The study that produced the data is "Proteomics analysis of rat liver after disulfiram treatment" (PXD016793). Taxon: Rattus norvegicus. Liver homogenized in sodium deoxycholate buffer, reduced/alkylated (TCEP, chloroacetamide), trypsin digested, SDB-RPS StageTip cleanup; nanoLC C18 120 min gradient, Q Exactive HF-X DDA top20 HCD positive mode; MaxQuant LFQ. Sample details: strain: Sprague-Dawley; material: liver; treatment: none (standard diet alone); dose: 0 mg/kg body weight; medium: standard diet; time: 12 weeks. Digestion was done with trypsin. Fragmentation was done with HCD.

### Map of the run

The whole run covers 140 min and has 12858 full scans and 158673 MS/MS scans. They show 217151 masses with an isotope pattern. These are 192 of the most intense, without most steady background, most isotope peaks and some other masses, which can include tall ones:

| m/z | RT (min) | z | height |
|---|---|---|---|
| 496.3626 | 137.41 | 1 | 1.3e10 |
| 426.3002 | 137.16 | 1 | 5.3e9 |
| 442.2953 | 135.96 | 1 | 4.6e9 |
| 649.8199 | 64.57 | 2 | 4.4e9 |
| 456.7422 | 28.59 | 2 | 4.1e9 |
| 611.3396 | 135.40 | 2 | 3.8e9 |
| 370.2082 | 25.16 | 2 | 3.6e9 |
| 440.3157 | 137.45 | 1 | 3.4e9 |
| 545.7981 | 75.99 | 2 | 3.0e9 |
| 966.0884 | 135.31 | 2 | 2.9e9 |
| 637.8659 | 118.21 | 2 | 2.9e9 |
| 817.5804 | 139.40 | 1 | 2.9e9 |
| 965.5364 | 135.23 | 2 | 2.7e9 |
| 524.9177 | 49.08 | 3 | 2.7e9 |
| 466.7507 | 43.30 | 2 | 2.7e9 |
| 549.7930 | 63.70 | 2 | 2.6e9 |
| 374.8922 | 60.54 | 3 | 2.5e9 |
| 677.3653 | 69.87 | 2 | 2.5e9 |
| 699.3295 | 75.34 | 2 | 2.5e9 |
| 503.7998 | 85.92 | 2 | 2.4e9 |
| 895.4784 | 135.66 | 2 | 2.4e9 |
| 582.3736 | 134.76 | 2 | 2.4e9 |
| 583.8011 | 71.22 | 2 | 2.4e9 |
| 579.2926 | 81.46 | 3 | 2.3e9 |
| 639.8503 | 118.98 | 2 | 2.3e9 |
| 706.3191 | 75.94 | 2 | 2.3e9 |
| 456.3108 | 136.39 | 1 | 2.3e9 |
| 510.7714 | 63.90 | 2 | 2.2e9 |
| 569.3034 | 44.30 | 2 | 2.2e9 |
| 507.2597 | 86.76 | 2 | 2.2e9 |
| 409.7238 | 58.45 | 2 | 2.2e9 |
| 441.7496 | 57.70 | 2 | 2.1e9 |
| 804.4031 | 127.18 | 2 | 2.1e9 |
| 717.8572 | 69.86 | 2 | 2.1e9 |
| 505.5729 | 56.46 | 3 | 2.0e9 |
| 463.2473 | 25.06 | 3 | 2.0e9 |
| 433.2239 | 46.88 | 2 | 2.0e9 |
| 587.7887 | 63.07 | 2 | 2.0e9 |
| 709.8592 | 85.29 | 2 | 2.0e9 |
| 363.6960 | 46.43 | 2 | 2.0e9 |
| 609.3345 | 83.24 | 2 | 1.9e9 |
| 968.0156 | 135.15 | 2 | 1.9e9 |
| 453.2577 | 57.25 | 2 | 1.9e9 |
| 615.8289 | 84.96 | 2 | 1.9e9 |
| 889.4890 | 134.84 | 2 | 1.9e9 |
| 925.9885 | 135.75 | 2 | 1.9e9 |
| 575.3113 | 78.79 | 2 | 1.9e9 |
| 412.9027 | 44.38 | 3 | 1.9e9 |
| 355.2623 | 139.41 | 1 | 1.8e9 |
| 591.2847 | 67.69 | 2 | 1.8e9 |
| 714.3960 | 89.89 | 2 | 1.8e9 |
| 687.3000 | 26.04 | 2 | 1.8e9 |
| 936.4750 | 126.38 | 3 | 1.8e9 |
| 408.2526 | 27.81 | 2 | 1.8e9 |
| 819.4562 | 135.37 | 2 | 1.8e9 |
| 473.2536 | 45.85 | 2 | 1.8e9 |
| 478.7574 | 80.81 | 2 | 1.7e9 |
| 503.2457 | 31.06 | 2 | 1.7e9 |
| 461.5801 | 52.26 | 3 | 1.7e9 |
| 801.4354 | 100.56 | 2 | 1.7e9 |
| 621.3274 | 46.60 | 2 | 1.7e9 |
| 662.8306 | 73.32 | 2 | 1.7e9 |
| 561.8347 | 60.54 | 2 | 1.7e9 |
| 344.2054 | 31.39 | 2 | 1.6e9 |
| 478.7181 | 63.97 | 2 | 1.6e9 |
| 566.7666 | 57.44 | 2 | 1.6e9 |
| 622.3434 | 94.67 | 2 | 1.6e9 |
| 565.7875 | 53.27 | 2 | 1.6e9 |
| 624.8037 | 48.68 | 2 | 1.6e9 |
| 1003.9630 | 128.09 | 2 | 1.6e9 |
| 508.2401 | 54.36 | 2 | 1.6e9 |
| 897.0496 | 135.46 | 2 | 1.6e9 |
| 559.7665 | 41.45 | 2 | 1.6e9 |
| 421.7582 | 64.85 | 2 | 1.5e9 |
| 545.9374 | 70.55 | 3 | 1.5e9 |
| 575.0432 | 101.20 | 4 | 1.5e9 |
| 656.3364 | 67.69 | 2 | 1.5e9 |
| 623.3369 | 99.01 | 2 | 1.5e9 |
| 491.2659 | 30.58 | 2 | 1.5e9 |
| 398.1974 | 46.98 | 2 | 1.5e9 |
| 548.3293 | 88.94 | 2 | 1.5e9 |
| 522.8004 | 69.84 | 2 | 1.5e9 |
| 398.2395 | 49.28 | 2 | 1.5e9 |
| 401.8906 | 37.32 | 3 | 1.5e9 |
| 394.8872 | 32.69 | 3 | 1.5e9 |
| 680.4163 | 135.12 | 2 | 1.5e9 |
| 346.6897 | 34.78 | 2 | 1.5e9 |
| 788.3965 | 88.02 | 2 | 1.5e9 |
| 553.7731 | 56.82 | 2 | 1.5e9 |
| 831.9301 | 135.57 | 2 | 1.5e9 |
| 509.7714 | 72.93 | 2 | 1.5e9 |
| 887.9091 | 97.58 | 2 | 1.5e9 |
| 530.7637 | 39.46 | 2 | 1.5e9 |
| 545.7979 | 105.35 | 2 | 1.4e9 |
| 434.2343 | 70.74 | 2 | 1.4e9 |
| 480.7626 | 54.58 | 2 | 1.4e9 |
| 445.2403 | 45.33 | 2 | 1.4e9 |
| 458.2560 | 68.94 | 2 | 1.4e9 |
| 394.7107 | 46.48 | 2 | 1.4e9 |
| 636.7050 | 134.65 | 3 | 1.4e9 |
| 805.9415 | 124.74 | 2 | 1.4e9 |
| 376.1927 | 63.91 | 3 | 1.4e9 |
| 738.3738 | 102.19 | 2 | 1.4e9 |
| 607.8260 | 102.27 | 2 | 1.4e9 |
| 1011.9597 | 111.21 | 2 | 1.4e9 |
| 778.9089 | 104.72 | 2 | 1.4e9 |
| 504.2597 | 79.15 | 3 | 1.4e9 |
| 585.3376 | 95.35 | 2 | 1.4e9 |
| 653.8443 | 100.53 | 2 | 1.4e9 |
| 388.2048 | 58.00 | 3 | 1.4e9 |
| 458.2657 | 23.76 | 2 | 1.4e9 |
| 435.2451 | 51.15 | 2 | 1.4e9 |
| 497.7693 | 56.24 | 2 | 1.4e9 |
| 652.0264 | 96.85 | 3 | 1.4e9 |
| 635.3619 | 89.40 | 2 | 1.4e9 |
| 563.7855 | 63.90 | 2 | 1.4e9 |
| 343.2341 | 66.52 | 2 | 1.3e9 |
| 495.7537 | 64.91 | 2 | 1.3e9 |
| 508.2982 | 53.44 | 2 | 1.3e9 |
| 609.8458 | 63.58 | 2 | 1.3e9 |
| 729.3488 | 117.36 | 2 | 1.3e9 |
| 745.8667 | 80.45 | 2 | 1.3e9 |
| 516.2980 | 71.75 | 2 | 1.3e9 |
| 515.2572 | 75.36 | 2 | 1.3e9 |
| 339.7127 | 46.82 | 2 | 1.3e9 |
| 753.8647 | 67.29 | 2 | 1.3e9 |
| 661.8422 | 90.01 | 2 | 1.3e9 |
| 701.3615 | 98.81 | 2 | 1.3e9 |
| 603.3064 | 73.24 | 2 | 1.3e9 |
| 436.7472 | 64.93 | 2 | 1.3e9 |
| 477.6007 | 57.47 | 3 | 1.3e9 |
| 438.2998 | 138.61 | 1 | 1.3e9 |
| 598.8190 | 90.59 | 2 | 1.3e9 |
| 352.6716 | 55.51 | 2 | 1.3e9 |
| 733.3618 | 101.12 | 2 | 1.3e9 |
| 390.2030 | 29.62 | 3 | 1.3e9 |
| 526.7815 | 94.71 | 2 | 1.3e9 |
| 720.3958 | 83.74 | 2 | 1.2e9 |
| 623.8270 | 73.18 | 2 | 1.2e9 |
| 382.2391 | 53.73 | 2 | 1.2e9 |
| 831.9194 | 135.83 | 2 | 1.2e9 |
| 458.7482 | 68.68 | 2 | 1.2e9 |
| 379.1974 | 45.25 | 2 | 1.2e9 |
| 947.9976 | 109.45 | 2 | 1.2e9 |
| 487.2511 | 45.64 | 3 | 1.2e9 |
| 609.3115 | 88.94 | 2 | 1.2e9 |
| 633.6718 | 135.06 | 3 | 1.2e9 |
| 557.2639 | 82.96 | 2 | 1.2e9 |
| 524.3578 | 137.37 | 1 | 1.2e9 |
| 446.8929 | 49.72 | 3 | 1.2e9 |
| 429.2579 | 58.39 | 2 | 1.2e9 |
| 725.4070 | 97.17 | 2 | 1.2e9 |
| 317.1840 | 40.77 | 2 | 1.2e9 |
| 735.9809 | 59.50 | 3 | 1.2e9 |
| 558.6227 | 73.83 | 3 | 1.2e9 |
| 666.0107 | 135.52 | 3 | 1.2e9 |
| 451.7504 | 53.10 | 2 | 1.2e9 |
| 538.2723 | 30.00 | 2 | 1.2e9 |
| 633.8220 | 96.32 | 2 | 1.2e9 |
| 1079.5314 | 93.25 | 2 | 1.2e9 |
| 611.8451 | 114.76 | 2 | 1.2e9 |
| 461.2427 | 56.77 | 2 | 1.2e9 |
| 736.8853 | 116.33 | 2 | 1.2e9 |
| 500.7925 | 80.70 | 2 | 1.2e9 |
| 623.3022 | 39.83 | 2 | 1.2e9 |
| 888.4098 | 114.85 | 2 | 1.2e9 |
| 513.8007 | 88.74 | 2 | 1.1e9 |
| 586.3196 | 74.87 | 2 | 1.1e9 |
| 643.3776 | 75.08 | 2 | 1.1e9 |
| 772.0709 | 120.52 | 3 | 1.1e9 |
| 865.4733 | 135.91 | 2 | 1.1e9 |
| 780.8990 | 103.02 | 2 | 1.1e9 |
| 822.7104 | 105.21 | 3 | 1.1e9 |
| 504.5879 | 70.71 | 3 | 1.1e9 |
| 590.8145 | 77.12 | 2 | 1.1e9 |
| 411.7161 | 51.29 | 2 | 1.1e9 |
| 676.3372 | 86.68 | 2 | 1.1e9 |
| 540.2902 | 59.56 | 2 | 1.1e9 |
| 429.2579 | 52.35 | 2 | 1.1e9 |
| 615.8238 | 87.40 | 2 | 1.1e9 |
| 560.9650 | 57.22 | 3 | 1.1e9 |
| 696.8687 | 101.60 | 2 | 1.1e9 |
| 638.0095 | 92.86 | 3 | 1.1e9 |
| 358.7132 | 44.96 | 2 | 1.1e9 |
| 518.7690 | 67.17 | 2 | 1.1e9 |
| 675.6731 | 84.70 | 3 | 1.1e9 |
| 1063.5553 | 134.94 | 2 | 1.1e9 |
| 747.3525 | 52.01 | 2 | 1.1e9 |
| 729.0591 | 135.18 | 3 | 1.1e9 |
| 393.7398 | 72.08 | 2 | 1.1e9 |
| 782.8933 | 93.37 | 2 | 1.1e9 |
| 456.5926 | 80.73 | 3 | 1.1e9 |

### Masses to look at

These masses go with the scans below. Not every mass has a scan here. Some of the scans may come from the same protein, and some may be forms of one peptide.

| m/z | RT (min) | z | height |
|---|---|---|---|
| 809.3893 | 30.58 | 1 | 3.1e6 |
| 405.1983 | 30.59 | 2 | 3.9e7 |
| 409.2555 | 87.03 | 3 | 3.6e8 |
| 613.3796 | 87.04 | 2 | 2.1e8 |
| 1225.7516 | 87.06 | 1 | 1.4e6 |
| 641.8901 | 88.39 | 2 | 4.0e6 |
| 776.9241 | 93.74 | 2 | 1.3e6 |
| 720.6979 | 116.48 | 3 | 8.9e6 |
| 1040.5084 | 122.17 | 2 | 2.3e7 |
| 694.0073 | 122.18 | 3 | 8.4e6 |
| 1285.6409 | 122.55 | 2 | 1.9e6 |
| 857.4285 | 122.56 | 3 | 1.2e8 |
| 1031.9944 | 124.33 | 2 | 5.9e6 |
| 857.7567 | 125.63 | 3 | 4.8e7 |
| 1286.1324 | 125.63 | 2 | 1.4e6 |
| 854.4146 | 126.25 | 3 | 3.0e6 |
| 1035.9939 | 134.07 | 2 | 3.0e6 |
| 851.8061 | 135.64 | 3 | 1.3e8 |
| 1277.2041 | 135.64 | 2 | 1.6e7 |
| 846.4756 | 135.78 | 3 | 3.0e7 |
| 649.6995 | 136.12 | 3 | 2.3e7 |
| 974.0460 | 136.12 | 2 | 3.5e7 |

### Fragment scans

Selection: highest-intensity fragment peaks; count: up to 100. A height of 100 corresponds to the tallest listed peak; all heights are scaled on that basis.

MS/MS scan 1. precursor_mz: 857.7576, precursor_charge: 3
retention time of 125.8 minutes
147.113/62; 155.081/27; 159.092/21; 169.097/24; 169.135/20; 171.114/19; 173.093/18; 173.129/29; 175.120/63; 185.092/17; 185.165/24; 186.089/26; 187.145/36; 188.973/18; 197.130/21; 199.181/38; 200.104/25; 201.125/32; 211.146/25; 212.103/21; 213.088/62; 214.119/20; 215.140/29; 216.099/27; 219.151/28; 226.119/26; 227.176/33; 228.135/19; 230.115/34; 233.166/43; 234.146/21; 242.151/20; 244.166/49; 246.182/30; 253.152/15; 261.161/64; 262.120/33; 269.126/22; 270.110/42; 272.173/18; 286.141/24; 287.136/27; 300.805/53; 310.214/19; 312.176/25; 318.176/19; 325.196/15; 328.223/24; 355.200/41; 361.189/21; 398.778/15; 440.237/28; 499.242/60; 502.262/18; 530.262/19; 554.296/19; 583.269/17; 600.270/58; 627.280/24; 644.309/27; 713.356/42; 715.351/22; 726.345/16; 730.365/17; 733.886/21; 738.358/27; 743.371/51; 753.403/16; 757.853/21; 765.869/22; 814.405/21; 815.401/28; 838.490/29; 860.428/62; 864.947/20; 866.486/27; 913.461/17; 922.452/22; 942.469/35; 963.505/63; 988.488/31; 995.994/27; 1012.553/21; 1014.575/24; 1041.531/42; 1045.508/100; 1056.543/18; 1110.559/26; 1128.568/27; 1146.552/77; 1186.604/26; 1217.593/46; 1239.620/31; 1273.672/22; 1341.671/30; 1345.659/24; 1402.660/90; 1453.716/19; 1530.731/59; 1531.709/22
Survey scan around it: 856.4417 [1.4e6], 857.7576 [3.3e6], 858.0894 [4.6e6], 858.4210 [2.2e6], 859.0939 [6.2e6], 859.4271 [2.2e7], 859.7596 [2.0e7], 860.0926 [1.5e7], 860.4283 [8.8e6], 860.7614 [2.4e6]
Call: AGAPNGLFN(deam)VVQGGAATGQFLC(cam)QHR
Confidence: high
Competing matches: AGAPN(deam)GLFNVVQGGAATGQFLC(cam)QHR, very low
These differ only in where the modification sits.
Ions assigned, taking the likeliest candidate: y1 = 175.120; internal-GGA = 186.089; b3 = 200.104; internal-ATG-H2O = 212.103; internal-GAP = 226.119; internal-ATG = 230.115; internal-PNG = 269.126; internal-TGQ = 287.136; y2 = 312.176; y3 = 440.237; y4 = 600.270; internal-PNGLFN(deam) = 644.309; y5 = 713.356; y14(2+) = 765.869; y15(2+) = 815.401; y6 = 860.428; y16(2+) = 864.947; y17-H2O(2+) = 913.461; y17(2+) = 922.452; b10 = 942.469; y7 = 988.488; y18(2+) = 995.994; b11 = 1041.531; y8 = 1045.508; y9 = 1146.552; y22(2+) = 1186.604; y10 = 1217.593; y12 = 1345.659; y13 = 1402.660; y14 = 1530.731

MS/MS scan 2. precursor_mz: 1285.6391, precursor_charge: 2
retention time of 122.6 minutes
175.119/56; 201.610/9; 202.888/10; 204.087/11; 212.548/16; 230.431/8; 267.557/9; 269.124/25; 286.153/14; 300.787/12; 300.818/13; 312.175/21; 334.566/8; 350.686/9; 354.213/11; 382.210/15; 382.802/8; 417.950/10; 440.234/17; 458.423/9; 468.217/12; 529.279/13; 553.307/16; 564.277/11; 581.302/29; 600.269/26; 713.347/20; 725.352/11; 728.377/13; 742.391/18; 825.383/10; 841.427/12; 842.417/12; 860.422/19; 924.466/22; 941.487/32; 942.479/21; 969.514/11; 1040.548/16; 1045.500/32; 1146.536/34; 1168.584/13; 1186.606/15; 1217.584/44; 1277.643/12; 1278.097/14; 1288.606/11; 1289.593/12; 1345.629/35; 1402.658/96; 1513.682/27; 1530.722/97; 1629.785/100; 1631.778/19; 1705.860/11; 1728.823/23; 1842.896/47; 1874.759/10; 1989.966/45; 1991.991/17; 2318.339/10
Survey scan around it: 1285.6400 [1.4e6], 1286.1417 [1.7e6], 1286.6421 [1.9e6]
Relative to scan 1, the neutral mass is about 0.99 Da lighter. Recurring here: that scan's y5, y6, y8, y9, y10, y12, y13 and y14. Moved by the same mass: scan 1's b10 to 941.487, b11 to 1040.548.
Call: AGAPNGLFNVVQGGAATGQFLC(cam)QHR
Confidence: very high
Ions assigned: y1 = 175.119; internal-PNG = 269.124; y2 = 312.175; internal-PNGL = 382.210; y3 = 440.234; b6 = 468.217; internal-PNGLF = 529.279; a7 = 553.307; b7-NH3 = 564.277; b7 = 581.302; y4 = 600.269; y5 = 713.347; b8 = 728.377; b9-NH3 = 825.383; b9 = 842.417; y6 = 860.422; b10-NH3 = 924.466; b10 = 941.487; b11 = 1040.548; y8 = 1045.500; y9 = 1146.536; y10 = 1217.584; y11 = 1288.606; y12 = 1345.629; y13 = 1402.658; y14-NH3 = 1513.682; y14 = 1530.722; y15 = 1629.785; y17 = 1842.896; y18 = 1989.966

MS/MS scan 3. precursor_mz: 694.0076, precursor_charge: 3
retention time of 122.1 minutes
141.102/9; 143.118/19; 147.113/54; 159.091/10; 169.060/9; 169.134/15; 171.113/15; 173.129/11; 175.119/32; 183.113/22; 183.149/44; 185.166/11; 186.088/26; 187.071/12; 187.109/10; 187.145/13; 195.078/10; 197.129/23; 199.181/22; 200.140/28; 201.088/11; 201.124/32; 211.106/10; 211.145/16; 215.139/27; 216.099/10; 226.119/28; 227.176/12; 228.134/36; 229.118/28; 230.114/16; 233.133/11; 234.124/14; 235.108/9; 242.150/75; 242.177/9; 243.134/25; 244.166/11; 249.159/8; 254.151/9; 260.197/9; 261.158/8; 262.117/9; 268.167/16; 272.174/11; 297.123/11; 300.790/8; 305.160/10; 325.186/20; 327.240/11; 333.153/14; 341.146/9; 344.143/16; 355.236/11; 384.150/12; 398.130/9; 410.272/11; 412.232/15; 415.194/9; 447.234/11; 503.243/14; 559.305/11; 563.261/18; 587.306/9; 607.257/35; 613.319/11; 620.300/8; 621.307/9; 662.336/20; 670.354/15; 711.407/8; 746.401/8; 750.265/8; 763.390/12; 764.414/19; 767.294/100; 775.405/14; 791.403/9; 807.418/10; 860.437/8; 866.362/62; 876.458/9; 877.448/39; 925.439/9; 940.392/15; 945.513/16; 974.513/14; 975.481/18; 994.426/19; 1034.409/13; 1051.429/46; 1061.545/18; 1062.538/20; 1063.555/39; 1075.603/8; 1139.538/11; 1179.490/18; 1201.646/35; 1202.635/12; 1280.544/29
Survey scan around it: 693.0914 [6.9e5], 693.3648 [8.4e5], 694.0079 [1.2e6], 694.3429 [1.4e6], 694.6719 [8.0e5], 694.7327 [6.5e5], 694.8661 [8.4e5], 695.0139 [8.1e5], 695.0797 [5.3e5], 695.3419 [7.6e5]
Call: GALLANFLTQGQVC(cam)C(cam)NGTR
Confidence: very high
Ions assigned: y1 = 175.119; b3 = 242.150; a4 = 327.240; b4 = 355.236; y6(2+) = 384.150; internal-TQGQ = 415.194; y4 = 447.234; y5 = 607.257; b7-NH3 = 670.354; y6-NH3 = 750.265; y6 = 767.294; y7 = 866.362; y8 = 994.426; y9-NH3 = 1034.409; y9 = 1051.429; y10 = 1179.490; y11 = 1280.544

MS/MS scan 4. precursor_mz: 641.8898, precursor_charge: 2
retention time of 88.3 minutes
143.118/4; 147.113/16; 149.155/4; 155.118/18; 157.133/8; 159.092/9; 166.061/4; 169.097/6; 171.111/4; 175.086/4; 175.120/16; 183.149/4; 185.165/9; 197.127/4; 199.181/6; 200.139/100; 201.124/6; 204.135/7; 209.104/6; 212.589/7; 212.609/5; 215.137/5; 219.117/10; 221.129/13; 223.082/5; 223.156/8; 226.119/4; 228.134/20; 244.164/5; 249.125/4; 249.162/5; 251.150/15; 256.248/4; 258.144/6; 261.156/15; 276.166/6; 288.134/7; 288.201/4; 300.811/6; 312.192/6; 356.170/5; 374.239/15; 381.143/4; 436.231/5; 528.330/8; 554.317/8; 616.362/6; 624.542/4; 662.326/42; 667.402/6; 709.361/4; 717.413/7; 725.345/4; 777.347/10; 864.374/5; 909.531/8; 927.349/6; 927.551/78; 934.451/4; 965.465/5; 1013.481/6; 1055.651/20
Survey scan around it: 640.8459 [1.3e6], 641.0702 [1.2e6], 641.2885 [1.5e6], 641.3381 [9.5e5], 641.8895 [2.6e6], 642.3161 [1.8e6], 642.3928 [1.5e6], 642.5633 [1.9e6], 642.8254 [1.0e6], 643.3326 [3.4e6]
Call: (cam)-GIKPITLELGGK
Confidence: moderate
Ions assigned: internal-LG-CO = 143.118; y1 = 147.113; internal-LG = 171.111; internal-IT-H2O = 197.127; a2 = 200.139; y2 = 204.135; internal-IT = 215.137; b2 = 228.134; y3 = 261.156; internal-PIT = 312.192; y4 = 374.239; y10(2+) = 528.330; internal-PITLE = 554.317; y6 = 616.362; internal-PITLEL = 667.402; y7 = 717.413; b8 = 909.531; y9 = 927.551; y10 = 1055.651

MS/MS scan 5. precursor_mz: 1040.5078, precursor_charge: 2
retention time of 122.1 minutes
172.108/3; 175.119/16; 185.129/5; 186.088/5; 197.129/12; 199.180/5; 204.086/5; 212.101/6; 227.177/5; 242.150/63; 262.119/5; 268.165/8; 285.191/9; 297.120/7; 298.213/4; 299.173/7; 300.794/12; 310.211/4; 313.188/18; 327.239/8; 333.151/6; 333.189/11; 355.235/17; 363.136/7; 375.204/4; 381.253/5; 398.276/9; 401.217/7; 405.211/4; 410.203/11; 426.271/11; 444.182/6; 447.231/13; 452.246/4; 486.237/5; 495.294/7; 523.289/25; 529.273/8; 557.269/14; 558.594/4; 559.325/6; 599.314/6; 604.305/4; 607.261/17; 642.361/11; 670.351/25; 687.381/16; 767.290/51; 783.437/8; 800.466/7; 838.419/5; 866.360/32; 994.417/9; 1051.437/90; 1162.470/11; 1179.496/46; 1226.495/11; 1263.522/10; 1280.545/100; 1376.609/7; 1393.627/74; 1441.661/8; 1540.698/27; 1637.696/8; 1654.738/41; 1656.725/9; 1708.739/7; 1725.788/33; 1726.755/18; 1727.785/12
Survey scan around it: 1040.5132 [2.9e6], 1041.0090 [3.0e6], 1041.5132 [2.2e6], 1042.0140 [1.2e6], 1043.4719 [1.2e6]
Same neutral mass as scan 3, at another charge and at about the same time. Recurring here: scan 3's y4, y5, y6, y7, y8, y9, y10 and y11.
Call: GALLANFLTQGQVC(cam)C(cam)NGTR
Confidence: very high
Ions assigned: y1 = 175.119; internal-AL = 185.129; internal-AN = 186.088; internal-LL-CO = 199.180; internal-LL = 227.177; b3 = 242.150; internal-NF = 262.119; internal-ALL = 298.213; internal-LAN = 299.173; a4 = 327.239; y3 = 333.189; b4 = 355.235; internal-NFL = 375.204; a5 = 398.276; b5 = 426.271; y4 = 447.231; b6-NH3 = 523.289; y5 = 607.261; b7-NH3 = 670.351; b7 = 687.381; y6 = 767.290; b8-NH3 = 783.437; b8 = 800.466; y7 = 866.360; y8 = 994.417; y9 = 1051.437; y10-NH3 = 1162.470; y10 = 1179.496; y11-NH3 = 1263.522; y11 = 1280.545; y12-NH3 = 1376.609; y12 = 1393.627; y13 = 1540.698; y14 = 1654.738; y15-NH3 = 1708.739; y15 = 1725.788

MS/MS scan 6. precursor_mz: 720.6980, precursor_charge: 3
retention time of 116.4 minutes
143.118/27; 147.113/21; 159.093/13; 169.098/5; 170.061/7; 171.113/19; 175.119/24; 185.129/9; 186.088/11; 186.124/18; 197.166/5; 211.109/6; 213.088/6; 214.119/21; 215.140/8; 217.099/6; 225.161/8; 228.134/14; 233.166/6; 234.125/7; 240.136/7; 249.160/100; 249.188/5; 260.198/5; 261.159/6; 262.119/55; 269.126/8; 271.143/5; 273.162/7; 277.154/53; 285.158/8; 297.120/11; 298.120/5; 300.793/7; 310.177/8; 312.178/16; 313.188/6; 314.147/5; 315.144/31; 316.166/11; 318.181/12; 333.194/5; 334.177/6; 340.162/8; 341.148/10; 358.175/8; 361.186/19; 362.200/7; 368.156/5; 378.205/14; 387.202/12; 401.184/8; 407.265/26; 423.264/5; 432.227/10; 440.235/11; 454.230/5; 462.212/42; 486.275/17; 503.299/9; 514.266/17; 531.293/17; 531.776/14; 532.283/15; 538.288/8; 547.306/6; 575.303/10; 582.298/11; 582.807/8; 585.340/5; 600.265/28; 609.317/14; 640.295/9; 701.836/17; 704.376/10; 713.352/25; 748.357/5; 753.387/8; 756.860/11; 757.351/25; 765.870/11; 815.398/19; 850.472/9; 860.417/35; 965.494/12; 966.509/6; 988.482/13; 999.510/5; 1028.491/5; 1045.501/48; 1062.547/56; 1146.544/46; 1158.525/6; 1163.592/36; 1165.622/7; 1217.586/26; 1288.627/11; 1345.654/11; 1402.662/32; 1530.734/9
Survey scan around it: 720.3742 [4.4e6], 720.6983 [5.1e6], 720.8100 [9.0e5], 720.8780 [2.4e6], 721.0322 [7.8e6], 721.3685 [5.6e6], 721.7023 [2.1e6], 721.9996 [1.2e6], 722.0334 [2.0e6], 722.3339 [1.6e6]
Against scan 2, this peptide measures about 410.19 Da lighter. The peaks in common include that scan's y6, y8, y9, y10, y11, y12, y13 and y14. Moved by the same mass: scan 2's b7 to 171.113 (b2 here), b8 to 318.181 (b3 here), b9 to 432.227 (b4 here), b10 to 531.293 (b5 here).
Call: GLFNVVQGGAATGQFLC(cam)QHR
Confidence: very high
Ions assigned: a2 = 143.118; b2 = 171.113; y1 = 175.119; internal-GGA = 186.088; internal-VQG = 285.158; y2 = 312.178; internal-NVV = 313.188; internal-QGGA = 314.147; b3 = 318.181; internal-ATGQ = 358.175; internal-FNV = 361.186; b4 = 432.227; y3 = 440.235; a5 = 503.299; b5-NH3 = 514.266; b5 = 531.293; y4 = 600.265; y13(2+) = 701.836; y5 = 713.352; y14-H2O(2+) = 756.860; y14-NH3(2+) = 757.351; y14(2+) = 765.870; y15(2+) = 815.398; y6 = 860.417; y7 = 988.482; y8 = 1045.501; y9 = 1146.544; y10 = 1217.586; y11 = 1288.627; y12 = 1345.654; y13 = 1402.662; y14 = 1530.734

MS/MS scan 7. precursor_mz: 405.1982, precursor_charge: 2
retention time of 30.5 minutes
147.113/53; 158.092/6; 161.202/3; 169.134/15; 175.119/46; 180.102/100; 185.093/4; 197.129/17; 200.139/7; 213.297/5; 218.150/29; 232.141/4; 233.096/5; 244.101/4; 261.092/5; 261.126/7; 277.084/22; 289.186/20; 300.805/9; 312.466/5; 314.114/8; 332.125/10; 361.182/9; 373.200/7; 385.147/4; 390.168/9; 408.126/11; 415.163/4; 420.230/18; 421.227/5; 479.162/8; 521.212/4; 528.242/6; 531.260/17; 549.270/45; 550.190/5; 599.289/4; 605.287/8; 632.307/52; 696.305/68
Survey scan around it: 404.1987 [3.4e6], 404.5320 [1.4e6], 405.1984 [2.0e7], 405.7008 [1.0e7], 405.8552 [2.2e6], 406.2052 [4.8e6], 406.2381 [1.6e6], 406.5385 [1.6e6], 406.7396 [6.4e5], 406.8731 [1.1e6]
Call: IM(ox)EMAAK
Confidence: very high
Ions assigned: y1 = 147.113; b2-CH4SO = 197.129; y2-H2O = 200.139; y2 = 218.150; internal-EM-CO = 233.096; internal-EM = 261.092; b2 = 261.126; internal-M(ox)E = 277.084; y3 = 289.186; internal-EMA-H2O = 314.114; internal-EMA = 332.125; prec-CH4SO(2+) = 373.200; b3 = 390.168; internal-M(ox)EM = 408.126; y4 = 420.230; internal-M(ox)EMA = 479.162; b4 = 521.212; y5-H2O = 531.260; y5 = 549.270; b6-CH4SO = 599.289; y6-CH4SO = 632.307; y6 = 696.305

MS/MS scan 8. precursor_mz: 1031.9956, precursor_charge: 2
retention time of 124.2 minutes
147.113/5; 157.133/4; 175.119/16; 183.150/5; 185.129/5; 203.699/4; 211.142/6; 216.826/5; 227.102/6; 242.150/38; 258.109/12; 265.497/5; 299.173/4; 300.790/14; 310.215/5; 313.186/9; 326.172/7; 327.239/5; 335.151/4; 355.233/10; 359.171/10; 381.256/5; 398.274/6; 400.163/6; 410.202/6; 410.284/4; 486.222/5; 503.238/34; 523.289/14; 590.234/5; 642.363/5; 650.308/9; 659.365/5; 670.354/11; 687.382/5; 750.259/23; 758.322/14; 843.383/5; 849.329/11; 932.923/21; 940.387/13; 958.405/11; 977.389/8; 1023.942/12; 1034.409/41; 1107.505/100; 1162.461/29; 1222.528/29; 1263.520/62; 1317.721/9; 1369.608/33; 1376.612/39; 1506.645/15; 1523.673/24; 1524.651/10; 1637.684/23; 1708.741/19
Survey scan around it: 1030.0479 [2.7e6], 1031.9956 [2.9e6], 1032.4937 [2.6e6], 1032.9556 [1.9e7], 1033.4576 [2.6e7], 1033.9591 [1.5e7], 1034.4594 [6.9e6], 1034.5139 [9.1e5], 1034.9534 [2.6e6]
Relative to scan 3, this peptide measures about 17.02 Da lighter. Shared peaks include that scan's b3, b4 and y1. Moved by the same mass: that scan's y5 to 590.234, y6 to 750.259, y7 to 849.329, y8 to 977.389, y9 to 1034.409.
Call: GALLANFLTQGQVC(cam)C(cam)N(-nh3)GTR
Confidence: moderate
Ions assigned: internal-AL-CO = 157.133; y1 = 175.119; internal-AL = 185.129; b3 = 242.150; internal-LAN = 299.173; a4 = 327.239; b4 = 355.233; b6-NH3 = 523.289; y5 = 590.234; b7-NH3 = 670.354; b7 = 687.382; y6 = 750.259; y7 = 849.329; y8 = 977.389; y9 = 1034.409; y10 = 1162.461; y11 = 1263.520; y12 = 1376.612; y13-NH3 = 1506.645; y13 = 1523.673; y15 = 1708.741

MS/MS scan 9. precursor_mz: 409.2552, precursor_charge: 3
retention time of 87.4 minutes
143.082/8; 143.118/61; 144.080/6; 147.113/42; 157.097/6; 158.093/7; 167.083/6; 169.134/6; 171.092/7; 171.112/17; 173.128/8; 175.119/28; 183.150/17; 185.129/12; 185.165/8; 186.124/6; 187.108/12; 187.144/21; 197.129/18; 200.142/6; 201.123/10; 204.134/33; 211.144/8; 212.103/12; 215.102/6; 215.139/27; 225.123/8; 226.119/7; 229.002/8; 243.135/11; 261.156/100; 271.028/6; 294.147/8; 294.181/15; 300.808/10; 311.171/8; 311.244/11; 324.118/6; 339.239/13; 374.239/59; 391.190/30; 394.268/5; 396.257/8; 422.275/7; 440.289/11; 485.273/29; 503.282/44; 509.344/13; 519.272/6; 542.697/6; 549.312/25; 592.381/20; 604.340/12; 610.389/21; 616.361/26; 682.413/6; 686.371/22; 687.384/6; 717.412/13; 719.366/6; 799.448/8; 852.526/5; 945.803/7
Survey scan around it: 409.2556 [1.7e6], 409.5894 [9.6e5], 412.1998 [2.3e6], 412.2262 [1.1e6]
Call: GIKPITLELGGK
Confidence: very high
Ions assigned: a2 = 143.118; y1 = 147.113; b2 = 171.112; internal-PI-CO = 183.150; y2-H2O = 186.124; y2-NH3 = 187.108; internal-IT-CO = 187.144; internal-IT-H2O = 197.129; y2 = 204.134; internal-PI = 211.144; internal-IT = 215.139; internal-LE-H2O = 225.123; internal-LE = 243.135; y3 = 261.156; internal-IKP = 339.239; y4 = 374.239; b4 = 396.257; internal-KPIT = 440.289; y5-H2O = 485.273; y5 = 503.282; b5 = 509.344; b6-H2O = 592.381; b6 = 610.389; y6 = 616.361; y7 = 717.412; b8 = 852.526

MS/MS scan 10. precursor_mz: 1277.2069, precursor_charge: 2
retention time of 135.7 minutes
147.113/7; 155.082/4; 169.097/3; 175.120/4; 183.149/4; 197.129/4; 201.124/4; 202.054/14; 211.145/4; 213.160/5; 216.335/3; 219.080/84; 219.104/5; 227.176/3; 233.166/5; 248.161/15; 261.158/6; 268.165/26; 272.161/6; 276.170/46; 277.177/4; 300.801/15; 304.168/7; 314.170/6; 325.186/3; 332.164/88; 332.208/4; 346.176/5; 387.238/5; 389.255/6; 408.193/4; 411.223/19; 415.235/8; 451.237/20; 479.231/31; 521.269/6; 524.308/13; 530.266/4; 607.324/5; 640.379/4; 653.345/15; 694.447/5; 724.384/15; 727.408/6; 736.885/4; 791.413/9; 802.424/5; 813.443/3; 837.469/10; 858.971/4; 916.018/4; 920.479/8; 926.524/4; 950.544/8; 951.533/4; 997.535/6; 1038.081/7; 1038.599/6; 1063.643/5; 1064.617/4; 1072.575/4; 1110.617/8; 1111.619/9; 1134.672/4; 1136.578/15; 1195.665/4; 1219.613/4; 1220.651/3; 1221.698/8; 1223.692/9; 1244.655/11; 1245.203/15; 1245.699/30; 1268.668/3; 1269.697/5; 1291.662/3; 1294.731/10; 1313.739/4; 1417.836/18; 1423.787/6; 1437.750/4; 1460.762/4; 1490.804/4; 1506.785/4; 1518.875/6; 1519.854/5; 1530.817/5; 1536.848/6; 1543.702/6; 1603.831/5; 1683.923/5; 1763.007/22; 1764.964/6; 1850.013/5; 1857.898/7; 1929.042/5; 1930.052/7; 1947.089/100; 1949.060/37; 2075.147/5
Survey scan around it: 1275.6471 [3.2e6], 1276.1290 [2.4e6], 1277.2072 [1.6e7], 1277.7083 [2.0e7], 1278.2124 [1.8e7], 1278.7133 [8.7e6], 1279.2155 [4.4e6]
Call: AM(ox)IFKPSPFTPVSALLLAEIYTK
Confidence: very high
Ions assigned: y1 = 147.113; b2-CH4SO = 155.082; internal-PV = 197.129; b2 = 219.080; internal-LL = 227.176; internal-IF-CO = 233.166; y2 = 248.161; internal-IF = 261.158; b3-CH4SO = 268.165; internal-SAL = 272.161; internal-FK = 276.170; a3 = 304.168; internal-LAE = 314.170; b3 = 332.164; internal-PFT = 346.176; internal-IFK = 389.255; internal-M(ox)IF = 408.193; y3 = 411.223; b4-CH4SO = 415.235; a4 = 451.237; b4 = 479.231; y4 = 524.308; b5 = 607.324; b6-CH4SO = 640.379; y5 = 653.345; y6 = 724.384; b7-CH4SO = 727.408; b14-H2O(2+) = 736.885; b7 = 791.413; b15(2+) = 802.424; y7 = 837.469; b16(2+) = 858.971; y8 = 950.544; y19(2+) = 1038.081; y9 = 1063.643; b10-CH4SO = 1072.575; y20(2+) = 1111.619; y10 = 1134.672; b10 = 1136.578; y11 = 1221.698; prec-CH4SO(2+) = 1245.203; prec-CH4SO(2+) isotope = 1245.699; prec-NH3(2+) = 1268.668; y13 = 1417.836; y14 = 1518.875; b15 = 1603.831; y16 = 1763.007; y17 = 1850.013; y18-H2O = 1929.042; y18-NH3 = 1930.052; y18 = 1947.089; y19 = 2075.147

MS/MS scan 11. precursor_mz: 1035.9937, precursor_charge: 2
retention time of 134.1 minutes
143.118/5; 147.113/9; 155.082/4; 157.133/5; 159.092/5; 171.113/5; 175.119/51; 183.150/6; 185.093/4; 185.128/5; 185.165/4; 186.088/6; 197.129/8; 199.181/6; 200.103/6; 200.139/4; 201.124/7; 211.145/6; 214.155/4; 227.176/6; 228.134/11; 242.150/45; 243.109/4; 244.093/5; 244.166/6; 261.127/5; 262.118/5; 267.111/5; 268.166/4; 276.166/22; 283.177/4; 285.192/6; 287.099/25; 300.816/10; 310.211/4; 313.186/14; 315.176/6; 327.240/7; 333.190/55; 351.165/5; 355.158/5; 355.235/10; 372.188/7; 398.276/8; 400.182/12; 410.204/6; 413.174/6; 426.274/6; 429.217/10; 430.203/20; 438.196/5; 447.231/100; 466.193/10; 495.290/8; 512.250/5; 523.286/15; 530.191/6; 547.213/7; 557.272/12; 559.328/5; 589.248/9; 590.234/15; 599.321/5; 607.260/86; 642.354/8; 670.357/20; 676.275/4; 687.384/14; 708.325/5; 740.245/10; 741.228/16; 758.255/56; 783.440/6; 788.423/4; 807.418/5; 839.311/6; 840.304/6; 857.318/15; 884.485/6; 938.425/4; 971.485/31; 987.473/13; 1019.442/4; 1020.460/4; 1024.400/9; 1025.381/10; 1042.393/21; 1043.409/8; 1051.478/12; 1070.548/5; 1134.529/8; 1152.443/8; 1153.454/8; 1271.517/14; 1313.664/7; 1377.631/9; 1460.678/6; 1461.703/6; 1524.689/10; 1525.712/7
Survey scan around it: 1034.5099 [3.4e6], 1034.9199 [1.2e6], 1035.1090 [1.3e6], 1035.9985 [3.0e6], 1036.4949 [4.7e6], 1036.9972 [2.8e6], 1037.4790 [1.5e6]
Relative to scan 3, the neutral mass is about 9.03 Da lighter. The peaks in common include that scan's b3, b4, y1, y4 and y5. Moved by the same mass: that scan's y6 to 758.255, y7 to 857.318, y9 to 1042.393, y11 to 1271.517.
Call: GALLANFLTQGQVC(triox)C(cam)NGTR
Confidence: high
Ions assigned: internal-AL-CO = 157.133; y1 = 175.119; internal-AL = 185.128; internal-AN = 186.088; internal-LL-CO = 199.181; internal-QV-CO = 200.139; a3 = 214.155; internal-LL = 227.176; internal-QV = 228.134; b3 = 242.150; internal-NF = 262.118; y2 = 276.166; y3-H2O = 315.176; a4 = 327.240; y3 = 333.190; b4 = 355.235; a5 = 398.276; b5 = 426.274; y4-H2O = 429.217; y4-NH3 = 430.203; y4 = 447.231; b6-NH3 = 523.286; y5-H2O = 589.248; y5-NH3 = 590.234; y5 = 607.260; b7-NH3 = 670.357; b7 = 687.384; y6-H2O = 740.245; y6-NH3 = 741.228; y6 = 758.255; b8-NH3 = 783.440; y7-H2O = 839.311; y7-NH3 = 840.304; y7 = 857.318; b9-NH3 = 884.485; y9-H2O = 1024.400; y9-NH3 = 1025.381; y9 = 1042.393; y10-H2O = 1152.443; y10-NH3 = 1153.454; y11 = 1271.517

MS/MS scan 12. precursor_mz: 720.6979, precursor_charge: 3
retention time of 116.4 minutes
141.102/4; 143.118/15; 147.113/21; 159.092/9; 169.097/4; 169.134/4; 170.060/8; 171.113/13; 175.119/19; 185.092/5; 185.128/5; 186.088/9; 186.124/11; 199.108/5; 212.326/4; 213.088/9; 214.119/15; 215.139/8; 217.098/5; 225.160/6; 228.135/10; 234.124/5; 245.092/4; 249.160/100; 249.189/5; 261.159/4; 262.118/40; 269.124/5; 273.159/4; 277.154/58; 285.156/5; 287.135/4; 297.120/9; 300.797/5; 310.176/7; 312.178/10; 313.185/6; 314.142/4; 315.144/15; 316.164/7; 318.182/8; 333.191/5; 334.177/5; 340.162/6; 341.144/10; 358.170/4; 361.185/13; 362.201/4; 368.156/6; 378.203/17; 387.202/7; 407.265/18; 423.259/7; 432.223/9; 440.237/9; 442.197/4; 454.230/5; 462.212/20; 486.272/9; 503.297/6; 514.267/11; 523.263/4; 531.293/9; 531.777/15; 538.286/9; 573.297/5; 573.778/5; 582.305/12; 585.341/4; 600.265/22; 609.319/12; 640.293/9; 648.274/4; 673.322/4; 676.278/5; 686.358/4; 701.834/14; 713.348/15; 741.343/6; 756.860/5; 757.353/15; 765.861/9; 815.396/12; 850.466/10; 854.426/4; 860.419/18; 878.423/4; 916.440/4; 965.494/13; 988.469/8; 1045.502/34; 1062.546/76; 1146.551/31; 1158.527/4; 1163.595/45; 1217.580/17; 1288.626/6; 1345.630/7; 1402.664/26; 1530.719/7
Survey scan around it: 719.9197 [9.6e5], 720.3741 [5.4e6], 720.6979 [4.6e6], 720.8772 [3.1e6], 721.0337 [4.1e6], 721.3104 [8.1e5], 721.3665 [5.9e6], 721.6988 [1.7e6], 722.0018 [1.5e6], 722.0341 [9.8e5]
Same precursor as scan 6 and at about the same time. Recurring here: that scan's y10, y11, y12, y13, y13(2+), y14, y14(2+) and y15(2+).
Call: GLFNVVQGGAATGQFLC(cam)QHR
Confidence: very high
Ions assigned: a2 = 143.118; b2 = 171.113; y1 = 175.119; internal-GGA = 186.088; internal-TGQ-H2O = 269.124; internal-VQG = 285.156; internal-TGQ = 287.135; y2 = 312.178; internal-NVV = 313.185; b3 = 318.182; internal-ATGQ = 358.170; internal-FNV = 361.185; b4 = 432.223; y3 = 440.237; a5 = 503.297; b5-NH3 = 514.267; y8(2+) = 523.263; b5 = 531.293; y9(2+) = 573.778; y4 = 600.265; y12(2+) = 673.322; y13(2+) = 701.834; y5 = 713.348; y14-H2O(2+) = 756.860; y14-NH3(2+) = 757.353; y14(2+) = 765.861; y15(2+) = 815.396; y6 = 860.419; y7 = 988.469; y8 = 1045.502; y9 = 1146.551; y10 = 1217.580; y11 = 1288.626; y12 = 1345.630; y13 = 1402.664; y14 = 1530.719

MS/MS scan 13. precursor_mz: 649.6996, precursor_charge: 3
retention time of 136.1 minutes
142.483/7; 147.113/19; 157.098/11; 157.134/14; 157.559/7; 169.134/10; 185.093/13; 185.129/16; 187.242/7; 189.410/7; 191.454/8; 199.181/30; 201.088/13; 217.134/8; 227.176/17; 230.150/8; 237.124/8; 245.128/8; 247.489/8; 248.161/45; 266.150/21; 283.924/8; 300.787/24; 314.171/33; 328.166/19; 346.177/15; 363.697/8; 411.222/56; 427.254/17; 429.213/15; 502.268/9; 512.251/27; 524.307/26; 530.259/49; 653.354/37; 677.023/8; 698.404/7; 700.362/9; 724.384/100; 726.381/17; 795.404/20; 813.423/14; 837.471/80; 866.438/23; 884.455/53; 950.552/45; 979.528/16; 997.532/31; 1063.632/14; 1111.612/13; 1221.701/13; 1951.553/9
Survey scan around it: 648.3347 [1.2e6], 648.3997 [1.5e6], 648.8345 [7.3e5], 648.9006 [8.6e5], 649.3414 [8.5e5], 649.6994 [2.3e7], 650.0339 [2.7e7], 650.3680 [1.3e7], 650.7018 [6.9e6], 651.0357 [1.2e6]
Against scan 10, this peptide measures about 606.32 Da lighter. The peaks in common include that scan's y3, y4, y5, y6, y7, y8, y9 and y11. Moved by the same mass: that scan's b7 to 185.093 (b2 here), b10 to 530.259 (b5 here).
Call: PSPFTPVSALLLAEIYTK
Confidence: very high
Ions assigned: y1 = 147.113; a2 = 157.098; internal-AL-CO = 157.134; b2 = 185.093; internal-AL = 185.129; internal-LL-CO = 199.181; internal-AE = 201.088; internal-PF-CO = 217.134; internal-LL = 227.176; y2-H2O = 230.150; internal-PF = 245.128; y2 = 248.161; internal-LAE = 314.171; internal-PFT-H2O = 328.166; internal-PFT = 346.177; y3 = 411.222; internal-LLAE = 427.254; b4 = 429.213; a5 = 502.268; b5-H2O = 512.251; y4 = 524.307; b5 = 530.259; y5 = 653.354; y6 = 724.384; b7 = 726.381; b8-H2O = 795.404; b8 = 813.423; y7 = 837.471; b9-H2O = 866.438; b9 = 884.455; y8 = 950.552; b10-H2O = 979.528; b10 = 997.532; y9 = 1063.632; y11 = 1221.701

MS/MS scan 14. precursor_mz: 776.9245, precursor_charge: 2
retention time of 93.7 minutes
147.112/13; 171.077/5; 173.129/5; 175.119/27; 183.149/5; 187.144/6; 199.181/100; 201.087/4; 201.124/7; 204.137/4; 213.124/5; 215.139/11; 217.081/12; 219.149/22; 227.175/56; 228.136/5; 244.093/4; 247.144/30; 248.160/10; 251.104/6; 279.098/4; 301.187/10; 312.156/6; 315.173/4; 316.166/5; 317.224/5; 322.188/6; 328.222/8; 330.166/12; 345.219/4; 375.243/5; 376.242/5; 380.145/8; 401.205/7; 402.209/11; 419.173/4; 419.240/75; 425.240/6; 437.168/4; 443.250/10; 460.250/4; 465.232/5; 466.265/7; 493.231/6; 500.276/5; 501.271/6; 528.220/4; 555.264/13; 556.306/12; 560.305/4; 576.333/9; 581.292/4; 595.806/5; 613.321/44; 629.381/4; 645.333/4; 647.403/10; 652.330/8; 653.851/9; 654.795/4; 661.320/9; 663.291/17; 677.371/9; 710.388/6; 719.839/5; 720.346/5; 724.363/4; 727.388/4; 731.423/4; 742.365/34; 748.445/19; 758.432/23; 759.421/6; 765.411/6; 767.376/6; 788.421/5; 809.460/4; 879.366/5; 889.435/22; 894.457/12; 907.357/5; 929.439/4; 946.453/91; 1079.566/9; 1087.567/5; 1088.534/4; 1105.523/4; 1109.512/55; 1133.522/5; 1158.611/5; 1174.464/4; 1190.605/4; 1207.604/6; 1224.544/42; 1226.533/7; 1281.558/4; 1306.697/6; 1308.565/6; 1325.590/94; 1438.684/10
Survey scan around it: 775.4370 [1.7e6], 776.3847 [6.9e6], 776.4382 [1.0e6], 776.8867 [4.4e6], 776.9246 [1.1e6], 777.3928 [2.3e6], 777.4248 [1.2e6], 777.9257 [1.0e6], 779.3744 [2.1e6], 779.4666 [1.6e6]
Call: VFVQK(cam)EIADAFTK
Confidence: low
Ions assigned: y1 = 147.112; a2 = 219.149; b2 = 247.144; y2 = 248.160; y4 = 466.265; y5 = 581.292; y10-NH3(2+) = 595.806; y11-NH3(2+) = 645.333; y6 = 652.330; y11(2+) = 653.851; y12(2+) = 727.388; y7 = 765.411; b6 = 788.421; y8 = 894.457; y9 = 1079.566; b9 = 1087.567; b10 = 1158.611; y10-NH3 = 1190.605; y11 = 1306.697

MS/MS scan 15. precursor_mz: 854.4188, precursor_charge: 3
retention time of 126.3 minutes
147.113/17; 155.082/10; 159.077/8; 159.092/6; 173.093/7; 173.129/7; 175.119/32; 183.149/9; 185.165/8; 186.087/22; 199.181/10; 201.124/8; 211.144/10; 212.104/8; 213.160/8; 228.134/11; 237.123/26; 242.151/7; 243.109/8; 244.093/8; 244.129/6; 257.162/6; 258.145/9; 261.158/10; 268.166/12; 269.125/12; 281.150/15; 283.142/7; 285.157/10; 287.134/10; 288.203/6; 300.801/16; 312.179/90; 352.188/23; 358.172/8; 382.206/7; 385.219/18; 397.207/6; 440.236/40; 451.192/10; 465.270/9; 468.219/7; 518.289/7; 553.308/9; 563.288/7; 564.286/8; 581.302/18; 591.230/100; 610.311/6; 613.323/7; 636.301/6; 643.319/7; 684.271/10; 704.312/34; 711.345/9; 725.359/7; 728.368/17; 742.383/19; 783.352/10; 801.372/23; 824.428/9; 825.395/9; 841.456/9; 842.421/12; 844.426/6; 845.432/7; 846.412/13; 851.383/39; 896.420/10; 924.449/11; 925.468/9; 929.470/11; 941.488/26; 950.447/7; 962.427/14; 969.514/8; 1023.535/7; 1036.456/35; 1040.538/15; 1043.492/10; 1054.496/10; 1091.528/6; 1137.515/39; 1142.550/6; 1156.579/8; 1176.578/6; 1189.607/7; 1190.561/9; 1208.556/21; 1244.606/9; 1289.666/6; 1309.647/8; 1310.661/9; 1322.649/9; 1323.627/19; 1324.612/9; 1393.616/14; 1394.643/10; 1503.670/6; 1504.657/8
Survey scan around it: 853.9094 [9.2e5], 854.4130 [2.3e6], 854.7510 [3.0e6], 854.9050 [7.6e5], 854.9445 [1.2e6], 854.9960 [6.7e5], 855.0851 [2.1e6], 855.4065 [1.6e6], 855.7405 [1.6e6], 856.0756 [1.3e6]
Compared with scan 2, the neutral mass is about 9.03 Da lighter. Shared peaks include scan 2's b7, b8, b9, b10, b11, y1, y2 and y3. Moved by the same mass: scan 2's y4 to 591.230, y5 to 704.312, y6 to 851.383, y8 to 1036.456, y9 to 1137.515.
Call: AGAPNGLFNVVQGGAATGQFLC(triox)QHR
Confidence: high
Ions assigned: internal-AT-H2O = 155.082; internal-TG = 159.077; internal-AT = 173.093; y1 = 175.119; internal-QG = 186.087; internal-PN = 212.104; internal-VQ = 228.134; internal-QGG = 243.109; internal-AAT = 244.129; internal-LF = 261.158; internal-PNG = 269.125; internal-APN = 283.142; internal-NGL = 285.157; internal-TGQ = 287.134; y2 = 312.179; internal-ATGQ = 358.172; internal-PNGL = 382.206; y3 = 440.236; b6-NH3 = 451.192; b6 = 468.219; a7 = 553.308; b7-H2O = 563.288; b7-NH3 = 564.286; b7 = 581.302; y4 = 591.230; internal-PNGLFN = 643.319; y5 = 704.312; b8-NH3 = 711.345; b8 = 728.368; b9-NH3 = 825.395; b9 = 842.421; y6 = 851.383; b10-NH3 = 924.449; b10 = 941.488; y7-NH3 = 962.427; b11-NH3 = 1023.535; y8 = 1036.456; b11 = 1040.538; y9 = 1137.515; y10 = 1208.556; y13 = 1393.616; y14-H2O = 1503.670; y14-NH3 = 1504.657

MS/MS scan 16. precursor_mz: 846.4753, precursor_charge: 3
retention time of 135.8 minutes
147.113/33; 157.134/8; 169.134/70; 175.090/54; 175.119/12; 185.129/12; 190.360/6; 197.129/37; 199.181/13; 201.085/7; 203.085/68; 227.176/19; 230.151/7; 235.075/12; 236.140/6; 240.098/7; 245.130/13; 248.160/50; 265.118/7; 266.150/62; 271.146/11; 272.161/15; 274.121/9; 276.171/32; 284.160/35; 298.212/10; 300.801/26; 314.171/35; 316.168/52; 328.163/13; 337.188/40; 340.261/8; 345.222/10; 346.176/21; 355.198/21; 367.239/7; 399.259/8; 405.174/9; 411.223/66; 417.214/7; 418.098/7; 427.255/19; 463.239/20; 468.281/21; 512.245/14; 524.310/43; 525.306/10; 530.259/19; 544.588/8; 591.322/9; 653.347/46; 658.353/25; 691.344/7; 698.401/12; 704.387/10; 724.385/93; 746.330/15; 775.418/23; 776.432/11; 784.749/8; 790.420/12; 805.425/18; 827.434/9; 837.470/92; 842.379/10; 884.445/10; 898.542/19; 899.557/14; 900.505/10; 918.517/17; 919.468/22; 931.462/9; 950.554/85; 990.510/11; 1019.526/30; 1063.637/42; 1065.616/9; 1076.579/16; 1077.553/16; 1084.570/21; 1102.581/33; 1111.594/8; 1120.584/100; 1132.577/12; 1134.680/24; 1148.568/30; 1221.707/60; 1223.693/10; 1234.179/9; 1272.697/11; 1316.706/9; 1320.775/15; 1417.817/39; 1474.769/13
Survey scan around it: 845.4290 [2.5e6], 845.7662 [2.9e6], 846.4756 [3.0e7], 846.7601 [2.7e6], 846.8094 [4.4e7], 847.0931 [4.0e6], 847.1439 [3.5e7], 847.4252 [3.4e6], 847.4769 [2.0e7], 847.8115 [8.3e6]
Compared with scan 10, this peptide measures about 16.00 Da lighter. Recurring here: that scan's y5, y6, y7, y8, y9, y10, y11 and y13. Shifted by that mass: scan 10's b2 to 203.085, b3 to 316.168, b4 to 463.239, b7 to 775.418, b10 to 1120.584.
Call: AMIFKPSPFTPVSALLLAEIYTK
Confidence: very high
Ions assigned: y1 = 147.113; internal-AL-CO = 157.134; internal-PV-CO = 169.134; a2 = 175.090; internal-AL = 185.129; internal-PV = 197.129; internal-LL-CO = 199.181; internal-AE = 201.085; b2 = 203.085; internal-LL = 227.176; y2-H2O = 230.151; internal-MI = 245.130; y2 = 248.160; internal-YT = 265.118; internal-PVS-H2O = 266.150; internal-SAL = 272.161; internal-FK = 276.171; internal-PVS = 284.160; internal-ALL = 298.212; internal-LAE = 314.171; b3 = 316.168; internal-PFT-H2O = 328.163; internal-LLL = 340.261; internal-PFT = 346.176; internal-PVSA = 355.198; y3 = 411.223; internal-LLAE = 427.255; b4 = 463.239; internal-PVSAL = 468.281; y4 = 524.310; internal-PSPFT = 530.259; y5 = 653.347; y6 = 724.385; b7 = 775.418; y7 = 837.470; y8 = 950.554; y9 = 1063.637; b10-H2O = 1102.581; b10 = 1120.584; y10 = 1134.680; y11 = 1221.707; b12 = 1316.706; y12 = 1320.775; y13 = 1417.817; b14 = 1474.769

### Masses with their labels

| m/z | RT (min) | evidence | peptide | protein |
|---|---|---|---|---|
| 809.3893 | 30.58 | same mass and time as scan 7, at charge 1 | IM(ox)EMAAK | Aldh9a1 |
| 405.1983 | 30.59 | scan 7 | IM(ox)EMAAK | Aldh9a1 |
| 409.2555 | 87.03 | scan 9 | GIKPITLELGGK | Aldh9a1 |
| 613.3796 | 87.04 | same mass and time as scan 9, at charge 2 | GIKPITLELGGK | Aldh9a1 |
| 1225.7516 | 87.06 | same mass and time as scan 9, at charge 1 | GIKPITLELGGK | Aldh9a1 |
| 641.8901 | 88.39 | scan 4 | (cam)-GIKPITLELGGK (uncertain) | Aldh9a1, if the peptide is right |
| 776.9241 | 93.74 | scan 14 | VFVQK(cam)EIADAFTK (only a guess) | Aldh9a1, if the peptide is right |
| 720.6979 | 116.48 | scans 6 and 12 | GLFNVVQGGAATGQFLC(cam)QHR | Aldh9a1 |
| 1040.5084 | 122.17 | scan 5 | GALLANFLTQGQVC(cam)C(cam)NGTR | Aldh9a1 |
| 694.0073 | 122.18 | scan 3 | GALLANFLTQGQVC(cam)C(cam)NGTR | Aldh9a1 |
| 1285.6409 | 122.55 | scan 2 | AGAPNGLFNVVQGGAATGQFLC(cam)QHR | Aldh9a1 |
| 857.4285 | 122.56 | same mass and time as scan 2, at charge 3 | AGAPNGLFNVVQGGAATGQFLC(cam)QHR | Aldh9a1 |
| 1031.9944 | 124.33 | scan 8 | GALLANFLTQGQVC(cam)C(cam)N(-nh3)GTR (uncertain) | Aldh9a1, if the peptide is right |
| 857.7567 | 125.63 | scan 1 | AGAPNGLFN(deam)VVQGGAATGQFLC(cam)QHR (site uncertain) | Aldh9a1 |
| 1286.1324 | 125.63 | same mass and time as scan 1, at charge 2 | AGAPNGLFN(deam)VVQGGAATGQFLC(cam)QHR (site uncertain) | Aldh9a1 |
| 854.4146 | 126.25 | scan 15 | AGAPNGLFNVVQGGAATGQFLC(triox)QHR | Aldh9a1 |
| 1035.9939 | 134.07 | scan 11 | GALLANFLTQGQVC(triox)C(cam)NGTR | Aldh9a1 |
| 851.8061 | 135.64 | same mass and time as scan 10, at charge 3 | AM(ox)IFKPSPFTPVSALLLAEIYTK | Aldh9a1 |
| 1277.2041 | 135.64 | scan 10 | AM(ox)IFKPSPFTPVSALLLAEIYTK | Aldh9a1 |
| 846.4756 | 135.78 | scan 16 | AMIFKPSPFTPVSALLLAEIYTK | Aldh9a1 |
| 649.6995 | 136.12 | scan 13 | PSPFTPVSALLLAEIYTK | Aldh9a1 |
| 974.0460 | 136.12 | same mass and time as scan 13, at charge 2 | PSPFTPVSALLLAEIYTK | Aldh9a1 |

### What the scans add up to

- Scans 1, 2, 3, 5, 6, 7, 9, 10, 11, 12, 13, 15 and 16: 7 peptides of 4-trimethylaminobutyraldehyde dehydrogenase (Aldh9a1, Q9JLJ3). These scans cover residues 176-223, 240-258 and 275-293 of its 494 residues. Scans 4, 8 and 14 may belong here too.